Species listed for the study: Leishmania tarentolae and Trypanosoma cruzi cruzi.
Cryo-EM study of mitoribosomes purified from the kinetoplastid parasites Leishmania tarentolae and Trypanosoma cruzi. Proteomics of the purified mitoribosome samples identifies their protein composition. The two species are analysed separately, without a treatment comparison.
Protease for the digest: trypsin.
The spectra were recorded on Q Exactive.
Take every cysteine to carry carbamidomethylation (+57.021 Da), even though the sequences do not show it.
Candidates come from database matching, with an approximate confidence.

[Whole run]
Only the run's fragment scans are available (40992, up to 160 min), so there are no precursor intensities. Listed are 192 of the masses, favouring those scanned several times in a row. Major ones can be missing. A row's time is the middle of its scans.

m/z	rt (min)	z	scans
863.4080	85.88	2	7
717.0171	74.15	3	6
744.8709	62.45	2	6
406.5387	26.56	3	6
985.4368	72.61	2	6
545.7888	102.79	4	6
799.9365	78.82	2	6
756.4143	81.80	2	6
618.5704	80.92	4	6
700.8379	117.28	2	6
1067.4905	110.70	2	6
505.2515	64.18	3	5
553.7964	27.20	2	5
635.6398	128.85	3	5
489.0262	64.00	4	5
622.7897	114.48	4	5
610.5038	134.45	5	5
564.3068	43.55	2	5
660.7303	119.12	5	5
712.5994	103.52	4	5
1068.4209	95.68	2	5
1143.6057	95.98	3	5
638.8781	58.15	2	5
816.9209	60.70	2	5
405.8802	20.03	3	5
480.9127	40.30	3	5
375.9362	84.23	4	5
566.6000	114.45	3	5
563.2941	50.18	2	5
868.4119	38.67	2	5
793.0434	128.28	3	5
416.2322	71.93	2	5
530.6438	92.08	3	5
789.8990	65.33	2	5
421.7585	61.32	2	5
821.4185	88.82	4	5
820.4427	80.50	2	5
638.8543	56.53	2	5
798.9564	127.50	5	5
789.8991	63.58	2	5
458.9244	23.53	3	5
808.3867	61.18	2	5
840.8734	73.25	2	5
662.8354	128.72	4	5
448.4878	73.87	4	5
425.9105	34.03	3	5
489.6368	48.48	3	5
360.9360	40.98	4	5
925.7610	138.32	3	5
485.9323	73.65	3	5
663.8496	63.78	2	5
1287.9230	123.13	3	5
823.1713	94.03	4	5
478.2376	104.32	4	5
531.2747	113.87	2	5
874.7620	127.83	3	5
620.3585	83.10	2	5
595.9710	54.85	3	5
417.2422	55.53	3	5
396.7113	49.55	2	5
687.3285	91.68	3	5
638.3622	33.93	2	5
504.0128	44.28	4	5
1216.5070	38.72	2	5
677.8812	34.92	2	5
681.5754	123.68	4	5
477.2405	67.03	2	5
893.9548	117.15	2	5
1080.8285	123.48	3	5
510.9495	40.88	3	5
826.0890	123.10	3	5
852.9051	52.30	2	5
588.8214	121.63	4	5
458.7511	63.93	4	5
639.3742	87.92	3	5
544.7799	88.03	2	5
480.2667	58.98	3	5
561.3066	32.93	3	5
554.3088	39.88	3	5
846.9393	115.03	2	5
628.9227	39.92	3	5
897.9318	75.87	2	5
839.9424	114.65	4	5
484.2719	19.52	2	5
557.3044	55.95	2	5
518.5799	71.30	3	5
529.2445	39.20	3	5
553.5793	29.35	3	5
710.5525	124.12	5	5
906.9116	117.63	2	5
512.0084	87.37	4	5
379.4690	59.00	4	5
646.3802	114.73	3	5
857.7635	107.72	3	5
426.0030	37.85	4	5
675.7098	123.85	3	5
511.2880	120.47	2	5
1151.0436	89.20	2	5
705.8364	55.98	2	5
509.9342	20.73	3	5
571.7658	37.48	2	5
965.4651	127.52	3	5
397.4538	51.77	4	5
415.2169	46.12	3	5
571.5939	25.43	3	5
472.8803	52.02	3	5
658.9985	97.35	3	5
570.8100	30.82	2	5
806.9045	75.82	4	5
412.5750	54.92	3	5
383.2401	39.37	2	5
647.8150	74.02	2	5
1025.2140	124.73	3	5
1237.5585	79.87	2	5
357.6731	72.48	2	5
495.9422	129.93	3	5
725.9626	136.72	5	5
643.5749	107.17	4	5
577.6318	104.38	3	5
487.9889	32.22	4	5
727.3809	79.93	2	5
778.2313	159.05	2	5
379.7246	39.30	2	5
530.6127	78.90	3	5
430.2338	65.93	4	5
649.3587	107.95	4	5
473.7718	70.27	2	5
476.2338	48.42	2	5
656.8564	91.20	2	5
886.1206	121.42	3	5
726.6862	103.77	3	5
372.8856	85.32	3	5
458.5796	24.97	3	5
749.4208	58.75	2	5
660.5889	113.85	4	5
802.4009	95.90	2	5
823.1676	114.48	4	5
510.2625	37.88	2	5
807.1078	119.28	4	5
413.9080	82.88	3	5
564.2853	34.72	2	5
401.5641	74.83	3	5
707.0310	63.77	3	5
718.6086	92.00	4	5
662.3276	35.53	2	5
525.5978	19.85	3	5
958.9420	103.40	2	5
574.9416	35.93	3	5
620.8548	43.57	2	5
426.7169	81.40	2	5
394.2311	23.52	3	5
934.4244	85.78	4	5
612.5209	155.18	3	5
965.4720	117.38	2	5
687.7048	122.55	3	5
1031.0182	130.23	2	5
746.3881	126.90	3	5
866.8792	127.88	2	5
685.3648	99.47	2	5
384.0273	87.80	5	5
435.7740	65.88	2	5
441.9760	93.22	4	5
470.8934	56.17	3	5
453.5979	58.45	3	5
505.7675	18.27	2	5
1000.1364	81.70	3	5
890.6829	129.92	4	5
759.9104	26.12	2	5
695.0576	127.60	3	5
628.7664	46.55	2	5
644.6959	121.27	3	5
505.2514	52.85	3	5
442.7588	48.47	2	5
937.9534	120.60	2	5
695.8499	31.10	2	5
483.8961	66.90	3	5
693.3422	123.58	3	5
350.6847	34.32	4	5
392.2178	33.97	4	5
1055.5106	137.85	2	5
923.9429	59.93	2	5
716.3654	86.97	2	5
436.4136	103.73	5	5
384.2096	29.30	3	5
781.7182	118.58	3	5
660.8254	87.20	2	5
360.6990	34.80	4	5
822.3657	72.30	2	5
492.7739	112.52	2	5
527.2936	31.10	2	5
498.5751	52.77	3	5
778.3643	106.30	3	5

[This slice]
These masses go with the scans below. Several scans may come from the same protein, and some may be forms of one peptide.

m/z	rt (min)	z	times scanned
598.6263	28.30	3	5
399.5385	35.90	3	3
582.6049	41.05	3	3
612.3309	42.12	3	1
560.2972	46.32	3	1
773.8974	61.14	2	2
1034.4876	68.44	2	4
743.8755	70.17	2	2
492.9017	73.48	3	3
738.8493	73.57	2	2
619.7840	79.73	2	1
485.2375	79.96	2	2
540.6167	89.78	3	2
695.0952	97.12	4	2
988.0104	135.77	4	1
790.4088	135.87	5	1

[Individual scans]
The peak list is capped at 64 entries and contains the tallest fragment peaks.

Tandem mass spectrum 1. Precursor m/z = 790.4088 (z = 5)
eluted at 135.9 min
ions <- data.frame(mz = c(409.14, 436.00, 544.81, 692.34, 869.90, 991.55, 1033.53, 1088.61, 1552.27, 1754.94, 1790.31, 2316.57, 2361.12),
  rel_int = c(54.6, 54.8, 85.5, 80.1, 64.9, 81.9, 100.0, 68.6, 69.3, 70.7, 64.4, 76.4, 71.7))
Putative peptide: AAASPLPEGPAAPPEVYMPFHPFVGMPVPPGVQTPPAPK picked at isotope +2 (confidence 60%)
Peak assignments: 544.81 (y(11)^2), 991.55 (y(10)), 1033.53 (b(12)), 1088.61 (y(11))

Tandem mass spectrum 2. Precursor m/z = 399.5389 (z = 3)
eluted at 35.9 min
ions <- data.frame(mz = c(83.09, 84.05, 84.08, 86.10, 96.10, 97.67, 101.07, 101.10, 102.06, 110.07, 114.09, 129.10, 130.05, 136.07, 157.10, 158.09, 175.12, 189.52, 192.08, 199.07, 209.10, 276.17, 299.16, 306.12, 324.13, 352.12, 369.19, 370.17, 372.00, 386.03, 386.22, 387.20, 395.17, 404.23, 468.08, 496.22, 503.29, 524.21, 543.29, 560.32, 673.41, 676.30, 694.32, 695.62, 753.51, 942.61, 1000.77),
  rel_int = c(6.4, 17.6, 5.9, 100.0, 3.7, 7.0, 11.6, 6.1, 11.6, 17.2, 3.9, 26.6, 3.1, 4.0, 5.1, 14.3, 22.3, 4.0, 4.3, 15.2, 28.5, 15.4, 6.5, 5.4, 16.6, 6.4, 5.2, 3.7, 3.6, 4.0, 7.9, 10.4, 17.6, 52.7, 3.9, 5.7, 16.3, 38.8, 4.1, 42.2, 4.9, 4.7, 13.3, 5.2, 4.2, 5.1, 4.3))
Putative peptide: AHDAELGVQTR (confidence 99%)
Peak assignments: 84.05 (E-H2O immonium), 86.10 (L/I immonium), 101.07 (Q immonium), 102.06 (E immonium), 110.07 (H immonium), 129.10 (int GV-CO), 157.10 (int GV), 158.09 (y(1)-NH3), 175.12 (y(1)), 209.10 (b(2)), 276.17 (y(2)), 306.12 (b(3)-H2O), 324.13 (b(3)), 386.22 (y(3)-H2O), 387.20 (y(3)-NH3), 395.17 (b(4)), 404.23 (y(3)), 496.22 (a(5)), 503.29 (y(4)), 524.21 (b(5)), 543.29 (y(5)-NH3), 560.32 (y(5)), 673.41 (y(6)), 676.30 (b(7)-H2O), 694.32 (b(7))

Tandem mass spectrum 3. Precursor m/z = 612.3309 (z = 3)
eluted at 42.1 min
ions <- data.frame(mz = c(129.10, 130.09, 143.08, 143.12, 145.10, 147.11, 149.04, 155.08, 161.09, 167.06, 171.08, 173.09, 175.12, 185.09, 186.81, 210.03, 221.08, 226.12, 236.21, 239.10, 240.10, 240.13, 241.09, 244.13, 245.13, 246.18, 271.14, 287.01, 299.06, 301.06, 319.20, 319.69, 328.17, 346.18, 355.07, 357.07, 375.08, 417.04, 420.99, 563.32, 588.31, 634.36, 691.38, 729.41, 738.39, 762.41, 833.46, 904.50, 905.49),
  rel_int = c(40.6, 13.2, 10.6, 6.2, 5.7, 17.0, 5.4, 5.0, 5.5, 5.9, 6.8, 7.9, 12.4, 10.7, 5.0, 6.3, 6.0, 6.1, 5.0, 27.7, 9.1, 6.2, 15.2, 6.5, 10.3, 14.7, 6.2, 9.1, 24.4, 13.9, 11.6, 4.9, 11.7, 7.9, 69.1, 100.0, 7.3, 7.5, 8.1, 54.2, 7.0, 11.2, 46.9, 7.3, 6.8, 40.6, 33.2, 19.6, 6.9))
Putative peptide: RKQQTSTTAAAGAPFTAK (confidence 99%)
Peak assignments: 129.10 (y(1)-H2O), 130.09 (y(1)-NH3), 147.11 (y(1)), 244.13 (int TAA), 271.14 (int AAAG), 319.20 (y(3)), 328.17 (int PFT-H2O), 346.18 (int PFT), 563.32 (y(5)), 588.31 (y(13)-H2O^2), 634.36 (y(6)), 691.38 (y(7)), 729.41 (b(6)), 762.41 (y(8)), 833.46 (y(9)), 904.50 (y(10))

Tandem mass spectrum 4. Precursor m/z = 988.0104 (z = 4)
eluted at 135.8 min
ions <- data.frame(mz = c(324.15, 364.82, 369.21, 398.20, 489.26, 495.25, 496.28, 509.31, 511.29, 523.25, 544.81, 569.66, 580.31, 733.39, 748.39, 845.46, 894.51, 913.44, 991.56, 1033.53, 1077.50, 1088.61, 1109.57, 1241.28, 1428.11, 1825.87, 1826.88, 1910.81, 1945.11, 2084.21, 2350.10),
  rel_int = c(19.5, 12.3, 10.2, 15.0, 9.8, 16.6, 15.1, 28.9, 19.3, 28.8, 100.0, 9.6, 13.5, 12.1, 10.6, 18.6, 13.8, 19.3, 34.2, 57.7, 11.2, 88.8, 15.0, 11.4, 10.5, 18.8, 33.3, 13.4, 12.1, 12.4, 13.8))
Putative peptide: AAASPLPEGPAAPPEVYMPFHPFVGMPVPPGVQTPPAPK picked at isotope +3 (confidence 60%)
Peak assignments: 324.15 (int PPE), 369.21 (int ASPL), 398.20 (b(5)), 496.28 (y(10)^2), 509.31 (y(5)), 511.29 (b(6)), 523.25 (int PEGPAA), 544.81 (y(11)^2), 894.51 (y(9)), 991.56 (y(10)), 1033.53 (b(12)), 1088.61 (y(11))

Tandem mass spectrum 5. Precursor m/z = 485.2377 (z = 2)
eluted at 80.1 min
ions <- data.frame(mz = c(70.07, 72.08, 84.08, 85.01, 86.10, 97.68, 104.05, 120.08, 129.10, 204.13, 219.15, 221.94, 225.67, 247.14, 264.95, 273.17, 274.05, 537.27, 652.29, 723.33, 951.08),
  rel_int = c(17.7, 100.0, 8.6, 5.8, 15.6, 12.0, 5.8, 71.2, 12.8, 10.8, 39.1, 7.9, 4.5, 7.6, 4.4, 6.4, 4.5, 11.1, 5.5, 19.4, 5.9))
Putative peptide: VFADAFDGK (confidence 99%)
Peak assignments: 72.08 (V immonium), 84.08 (K-NH3 immonium), 120.08 (F immonium), 129.10 (y(1)-H2O), 204.13 (y(2)), 219.15 (a(2)), 247.14 (b(2)), 537.27 (y(5)), 652.29 (y(6)), 723.33 (y(7))

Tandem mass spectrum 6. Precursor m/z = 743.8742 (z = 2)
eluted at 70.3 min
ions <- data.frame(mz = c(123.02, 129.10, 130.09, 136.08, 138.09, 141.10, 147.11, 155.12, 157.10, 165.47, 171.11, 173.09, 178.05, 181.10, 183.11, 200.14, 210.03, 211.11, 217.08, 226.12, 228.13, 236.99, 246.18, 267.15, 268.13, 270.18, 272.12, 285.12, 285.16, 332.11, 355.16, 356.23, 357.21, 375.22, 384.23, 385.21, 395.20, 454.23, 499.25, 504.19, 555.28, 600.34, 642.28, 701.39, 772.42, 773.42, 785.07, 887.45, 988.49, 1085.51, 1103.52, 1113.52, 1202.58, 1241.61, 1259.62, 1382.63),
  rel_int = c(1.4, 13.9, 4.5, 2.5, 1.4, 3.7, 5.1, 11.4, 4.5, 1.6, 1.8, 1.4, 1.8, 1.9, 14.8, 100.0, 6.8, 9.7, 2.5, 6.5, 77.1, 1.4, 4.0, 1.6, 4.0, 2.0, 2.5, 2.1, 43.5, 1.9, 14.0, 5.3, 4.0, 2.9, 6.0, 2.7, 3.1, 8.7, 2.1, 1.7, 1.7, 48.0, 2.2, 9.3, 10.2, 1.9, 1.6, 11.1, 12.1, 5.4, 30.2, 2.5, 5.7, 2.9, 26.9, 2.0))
Putative peptide: NLGVDTDATPQEVK (confidence 99%)
Peak assignments: 129.10 (y(1)-H2O), 130.09 (y(1)-NH3), 147.11 (y(1)), 157.10 (int GV), 171.11 (int LG), 200.14 (a(2)), 211.11 (b(2)-NH3), 217.08 (int DT), 226.12 (int PQ), 228.13 (b(2)), 246.18 (y(2)), 267.15 (b(3)-H2O), 268.13 (b(3)-NH3), 270.18 (int LGV), 272.12 (int GVD), 285.16 (b(3)), 355.16 (int PQE), 356.23 (a(4)), 357.21 (y(3)-H2O), 375.22 (y(3)), 384.23 (b(4)), 385.21 (int LGVD), 454.23 (int PQEV), 499.25 (b(5)), 600.34 (y(5)), 701.39 (y(6)), 772.42 (y(7)), 887.45 (y(8)), 988.49 (y(9)), 1085.51 (y(10)-H2O), 1103.52 (y(10)), 1241.61 (y(12)-H2O), 1259.62 (y(12))

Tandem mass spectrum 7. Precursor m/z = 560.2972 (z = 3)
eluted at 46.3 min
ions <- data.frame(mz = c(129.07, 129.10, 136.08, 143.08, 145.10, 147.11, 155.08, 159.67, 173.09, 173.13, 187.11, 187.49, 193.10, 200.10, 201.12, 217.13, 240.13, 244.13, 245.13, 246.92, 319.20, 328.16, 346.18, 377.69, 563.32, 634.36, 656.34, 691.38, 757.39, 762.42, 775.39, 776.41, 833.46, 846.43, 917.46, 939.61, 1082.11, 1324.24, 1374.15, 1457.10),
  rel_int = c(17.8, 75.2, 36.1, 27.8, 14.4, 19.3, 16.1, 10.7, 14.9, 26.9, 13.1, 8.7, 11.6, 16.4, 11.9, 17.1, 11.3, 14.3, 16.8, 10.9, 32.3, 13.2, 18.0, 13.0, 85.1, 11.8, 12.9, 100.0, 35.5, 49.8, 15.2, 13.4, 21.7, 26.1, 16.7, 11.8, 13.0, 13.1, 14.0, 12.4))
Compared with scan 3, this peptide measures about 156.10 Da lighter. Shared peaks include scan 3's y(1), y(3), y(5), y(6), y(7), y(8) and y(9).
Putative peptide: KQQTSTTAAAGAPFTAK (confidence 99%)
Peak assignments: 129.07 (int AG), 129.10 (y(1)-H2O), 143.08 (int AA), 145.10 (int TA-CO), 147.11 (y(1)), 155.08 (int TA-H2O), 173.09 (int TA), 200.10 (int AAG), 201.12 (y(2)-NH3), 217.13 (int PF-CO), 240.13 (b(2)-NH3), 244.13 (int TAA), 245.13 (int PF), 319.20 (y(3)), 328.16 (int PFT-H2O), 346.18 (int PFT), 563.32 (y(5)), 634.36 (y(6)), 656.34 (b(6)-H2O), 691.38 (y(7)), 757.39 (b(7)-H2O), 762.42 (y(8)), 775.39 (b(7)), 833.46 (y(9)), 846.43 (b(8)), 917.46 (b(9))

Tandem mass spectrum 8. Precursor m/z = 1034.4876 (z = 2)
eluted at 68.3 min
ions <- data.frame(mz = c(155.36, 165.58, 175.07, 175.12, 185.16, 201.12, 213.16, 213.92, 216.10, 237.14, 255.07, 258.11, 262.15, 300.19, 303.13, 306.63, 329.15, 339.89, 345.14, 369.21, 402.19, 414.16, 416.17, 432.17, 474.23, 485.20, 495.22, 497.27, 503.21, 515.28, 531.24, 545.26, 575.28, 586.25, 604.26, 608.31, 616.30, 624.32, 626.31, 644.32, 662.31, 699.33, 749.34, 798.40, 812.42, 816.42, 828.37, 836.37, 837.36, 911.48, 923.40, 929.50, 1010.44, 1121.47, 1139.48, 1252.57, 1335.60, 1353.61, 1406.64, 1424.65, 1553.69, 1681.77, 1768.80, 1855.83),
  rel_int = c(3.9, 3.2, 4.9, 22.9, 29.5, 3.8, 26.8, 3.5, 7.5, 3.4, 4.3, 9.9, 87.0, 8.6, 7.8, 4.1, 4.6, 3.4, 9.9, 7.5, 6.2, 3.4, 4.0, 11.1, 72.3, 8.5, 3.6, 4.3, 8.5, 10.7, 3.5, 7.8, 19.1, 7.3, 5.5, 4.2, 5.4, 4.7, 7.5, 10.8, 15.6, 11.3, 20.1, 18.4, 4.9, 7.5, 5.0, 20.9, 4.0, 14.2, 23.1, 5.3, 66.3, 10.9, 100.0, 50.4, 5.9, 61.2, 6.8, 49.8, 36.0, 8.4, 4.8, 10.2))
Putative peptide: VLSSQEATIESSSSSTPDSR (confidence 99%)
Peak assignments: 175.07 (int SS), 175.12 (y(1)), 185.16 (a(2)), 201.12 (int LS), 213.16 (b(2)), 216.10 (int SQ), 258.11 (int QE), 262.15 (y(2)), 300.19 (b(3)), 303.13 (int SSQ), 329.15 (int QEA), 345.14 (int SQE), 369.21 (b(4)-H2O), 432.17 (int SSQE), 474.23 (y(4)), 497.27 (b(5)-H2O), 515.28 (b(5)), 575.28 (y(5)), 626.31 (b(6)-H2O), 644.32 (b(6)), 662.31 (y(6)), 749.34 (y(7)), 798.40 (b(8)-H2O), 816.42 (b(8)), 836.37 (y(8)), 911.48 (b(9)-H2O), 923.40 (y(9)), 929.50 (b(9)), 1010.44 (y(10)), 1121.47 (y(11)-H2O), 1139.48 (y(11)), 1252.57 (y(12)), 1335.60 (y(13)-H2O), 1353.61 (y(13)), 1424.65 (y(14)), 1553.69 (y(15)), 1681.77 (y(16)), 1768.80 (y(17)), 1855.83 (y(18))

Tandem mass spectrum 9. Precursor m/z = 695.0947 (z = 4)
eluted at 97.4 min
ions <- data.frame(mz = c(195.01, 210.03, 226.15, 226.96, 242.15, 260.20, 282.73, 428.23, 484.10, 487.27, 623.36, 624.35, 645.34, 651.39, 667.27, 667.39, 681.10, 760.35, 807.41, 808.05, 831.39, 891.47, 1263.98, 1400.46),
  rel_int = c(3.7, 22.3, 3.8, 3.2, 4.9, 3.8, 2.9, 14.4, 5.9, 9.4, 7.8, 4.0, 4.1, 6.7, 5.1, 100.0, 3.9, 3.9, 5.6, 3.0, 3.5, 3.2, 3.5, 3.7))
Putative peptide: GALWHEIPKQFHTHTYADGTPQSR (confidence 90%)
Peak assignments: 242.15 (b(3)), 428.23 (b(4)), 487.27 (y(4)), 645.34 (y(6)), 760.35 (y(7)), 807.41 (b(7)), 831.39 (y(8))

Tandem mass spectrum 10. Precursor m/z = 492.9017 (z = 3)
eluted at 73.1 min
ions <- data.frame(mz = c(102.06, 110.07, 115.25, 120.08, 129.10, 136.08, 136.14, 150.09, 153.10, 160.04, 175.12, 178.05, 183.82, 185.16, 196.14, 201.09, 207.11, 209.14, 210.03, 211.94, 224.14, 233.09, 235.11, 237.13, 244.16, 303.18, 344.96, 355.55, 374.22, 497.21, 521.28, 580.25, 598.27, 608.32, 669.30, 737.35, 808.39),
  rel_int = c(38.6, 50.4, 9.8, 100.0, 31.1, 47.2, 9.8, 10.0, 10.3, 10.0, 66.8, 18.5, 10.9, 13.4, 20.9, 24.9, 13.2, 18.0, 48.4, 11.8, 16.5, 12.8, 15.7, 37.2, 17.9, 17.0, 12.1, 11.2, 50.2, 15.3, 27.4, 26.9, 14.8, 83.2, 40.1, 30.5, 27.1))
Putative peptide: HVMETAAESFAQR (confidence 99%)
Peak assignments: 102.06 (E immonium), 110.07 (H immonium), 120.08 (F immonium), 175.12 (y(1)), 201.09 (int AE), 207.11 (int SF-CO), 209.14 (a(2)), 235.11 (int SF), 237.13 (b(2)), 303.18 (y(2)), 374.22 (y(3)), 497.21 (b(4)), 521.28 (y(4)), 580.25 (b(5)-H2O), 598.27 (b(5)), 608.32 (y(5)), 669.30 (b(6)), 737.35 (y(6)), 808.39 (y(7))

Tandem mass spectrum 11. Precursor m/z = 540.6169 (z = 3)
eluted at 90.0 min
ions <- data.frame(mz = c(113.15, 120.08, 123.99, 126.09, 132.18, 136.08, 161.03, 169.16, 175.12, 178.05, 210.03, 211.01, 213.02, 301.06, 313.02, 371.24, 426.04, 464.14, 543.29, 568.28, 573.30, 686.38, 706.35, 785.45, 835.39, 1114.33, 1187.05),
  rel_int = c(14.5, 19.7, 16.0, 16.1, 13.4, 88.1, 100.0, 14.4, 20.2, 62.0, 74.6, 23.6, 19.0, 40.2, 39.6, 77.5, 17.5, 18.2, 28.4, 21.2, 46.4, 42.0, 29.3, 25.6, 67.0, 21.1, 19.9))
Putative peptide: RVSEAYEVLSDPVR (confidence 99%)
Peak assignments: 120.08 (b(2)-NH3^2), 136.08 (Y immonium), 175.12 (y(1)), 371.24 (y(3)), 543.29 (b(5)), 573.30 (y(5)), 686.38 (y(6)), 706.35 (b(6)), 785.45 (y(7)), 835.39 (b(7))

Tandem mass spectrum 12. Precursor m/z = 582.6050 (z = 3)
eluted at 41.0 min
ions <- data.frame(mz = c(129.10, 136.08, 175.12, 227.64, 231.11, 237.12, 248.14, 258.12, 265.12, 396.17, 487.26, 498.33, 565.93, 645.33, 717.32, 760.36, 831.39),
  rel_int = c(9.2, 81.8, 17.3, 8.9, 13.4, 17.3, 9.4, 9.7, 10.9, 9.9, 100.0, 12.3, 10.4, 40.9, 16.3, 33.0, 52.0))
Against scan 9, the neutral mass is about 1031.56 Da lighter. Shared peaks include scan 9's y(4), y(6), y(7) and y(8).
Putative peptide: QFHTHTYADGTPQSR (confidence 90%)
Peak assignments: 136.08 (Y immonium), 175.12 (y(1)), 237.12 (int TY-CO), 248.14 (a(2)), 258.12 (b(2)-H2O), 265.12 (int TY), 396.17 (b(3)-NH3), 487.26 (y(4)), 645.33 (y(6)), 760.36 (y(7)), 831.39 (y(8))

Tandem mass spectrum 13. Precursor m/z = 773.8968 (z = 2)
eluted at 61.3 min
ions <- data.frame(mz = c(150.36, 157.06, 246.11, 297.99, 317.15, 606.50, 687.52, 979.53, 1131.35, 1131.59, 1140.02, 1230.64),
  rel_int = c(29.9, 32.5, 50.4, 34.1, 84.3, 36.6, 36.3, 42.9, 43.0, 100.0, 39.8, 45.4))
Putative peptide: SSAAVSTSKLNYYR (confidence 60%)
Peak assignments: 157.06 (b(2)-H2O), 246.11 (b(3)), 317.15 (b(4)), 1131.59 (y(9)), 1230.64 (y(10))

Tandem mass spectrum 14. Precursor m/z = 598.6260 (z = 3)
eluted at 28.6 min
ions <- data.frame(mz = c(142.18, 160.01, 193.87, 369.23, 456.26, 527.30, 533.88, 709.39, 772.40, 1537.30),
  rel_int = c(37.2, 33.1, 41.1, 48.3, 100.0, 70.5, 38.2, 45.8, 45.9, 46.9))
Putative peptide: ERTTSTASSTSSAASPPR (confidence 60%)
Peak assignments: 369.23 (y(3)), 456.26 (y(4)), 527.30 (y(5)), 772.40 (y(8))

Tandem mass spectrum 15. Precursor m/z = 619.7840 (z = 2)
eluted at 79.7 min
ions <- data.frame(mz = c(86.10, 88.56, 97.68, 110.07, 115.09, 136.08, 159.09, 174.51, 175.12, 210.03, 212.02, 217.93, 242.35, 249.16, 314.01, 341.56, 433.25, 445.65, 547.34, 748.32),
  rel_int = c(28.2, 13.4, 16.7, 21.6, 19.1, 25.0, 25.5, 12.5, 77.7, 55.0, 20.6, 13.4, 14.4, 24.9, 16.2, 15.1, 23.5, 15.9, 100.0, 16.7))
Putative peptide: unidentified

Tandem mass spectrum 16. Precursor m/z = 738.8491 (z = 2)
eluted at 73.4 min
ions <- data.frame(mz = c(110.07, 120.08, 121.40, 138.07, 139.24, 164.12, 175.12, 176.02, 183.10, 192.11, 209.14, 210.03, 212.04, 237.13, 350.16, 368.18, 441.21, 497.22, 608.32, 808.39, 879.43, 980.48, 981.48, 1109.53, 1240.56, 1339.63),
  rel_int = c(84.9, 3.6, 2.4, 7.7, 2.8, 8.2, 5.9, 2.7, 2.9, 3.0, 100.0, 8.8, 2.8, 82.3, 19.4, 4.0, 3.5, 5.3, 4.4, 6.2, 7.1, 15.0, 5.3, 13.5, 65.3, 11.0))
The same neutral mass as scan 10, in a different charge state and at about the same time. Shared peaks include scan 10's b(2), b(4), y(1), y(5) and y(7).
Putative peptide: HVMETAAESFAQR (confidence 99%)
Peak assignments: 110.07 (H immonium), 120.08 (F immonium), 175.12 (y(1)), 209.14 (a(2)), 237.13 (b(2)), 350.16 (b(3)-H2O), 368.18 (b(3)), 497.22 (b(4)), 608.32 (y(5)), 808.39 (y(7)), 879.43 (y(8)), 980.48 (y(9)), 1109.53 (y(10)), 1240.56 (y(11)), 1339.63 (y(12))

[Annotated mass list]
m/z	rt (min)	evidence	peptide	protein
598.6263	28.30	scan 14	ERTTSTASSTSSAASPPR (uncertain)	Dnaj-like protein (A0A640KMY6), if the peptide is right
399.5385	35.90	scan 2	AHDAELGVQTR	Dnaj-like protein (A0A640KMY6)
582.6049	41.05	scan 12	QFHTHTYADGTPQSR	Dnaj-like protein (A0A640KMY6)
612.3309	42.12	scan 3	RKQQTSTTAAAGAPFTAK	Dnaj-like protein (A0A640KMY6)
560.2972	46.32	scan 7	KQQTSTTAAAGAPFTAK	Dnaj-like protein (A0A640KMY6)
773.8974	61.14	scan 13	SSAAVSTSKLNYYR (uncertain)	Dnaj-like protein (A0A640KMY6), if the peptide is right
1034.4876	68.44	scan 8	VLSSQEATIESSSSSTPDSR	Dnaj-like protein (A0A640KMY6)
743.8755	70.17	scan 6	NLGVDTDATPQEVK	Dnaj-like protein (A0A640KMY6)
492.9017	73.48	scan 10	HVMETAAESFAQR	Dnaj-like protein (A0A640KMY6)
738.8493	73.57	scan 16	HVMETAAESFAQR	Dnaj-like protein (A0A640KMY6)
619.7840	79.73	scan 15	unknown	-
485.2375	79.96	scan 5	VFADAFDGK	Dnaj-like protein (A0A640KMY6)
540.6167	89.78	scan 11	RVSEAYEVLSDPVR	Dnaj-like protein (A0A640KMY6)
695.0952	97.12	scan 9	GALWHEIPKQFHTHTYADGTPQSR	Dnaj-like protein (A0A640KMY6)
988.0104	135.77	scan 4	AAASPLPEGPAAPPEVYMPFHPFVGMPVPPGVQTPPAPK picked at isotope +3 (uncertain)	Dnaj-like protein (A0A640KMY6), if the peptide is right
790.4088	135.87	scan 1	AAASPLPEGPAAPPEVYMPFHPFVGMPVPPGVQTPPAPK picked at isotope +2 (uncertain)	Dnaj-like protein (A0A640KMY6), if the peptide is right

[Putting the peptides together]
- Scans 2, 3, 5, 6, 7, 8, 9, 10, 11, 12 and 16: 10 peptides of Dnaj-like protein (LtaPh_3011400, A0A640KMY6). These scans cover residues 74-87, 116-129, 132-160, 218-226, 291-303 and 360-403 of its 431 residues. Scans 1, 4, 13 and 14 may belong here too.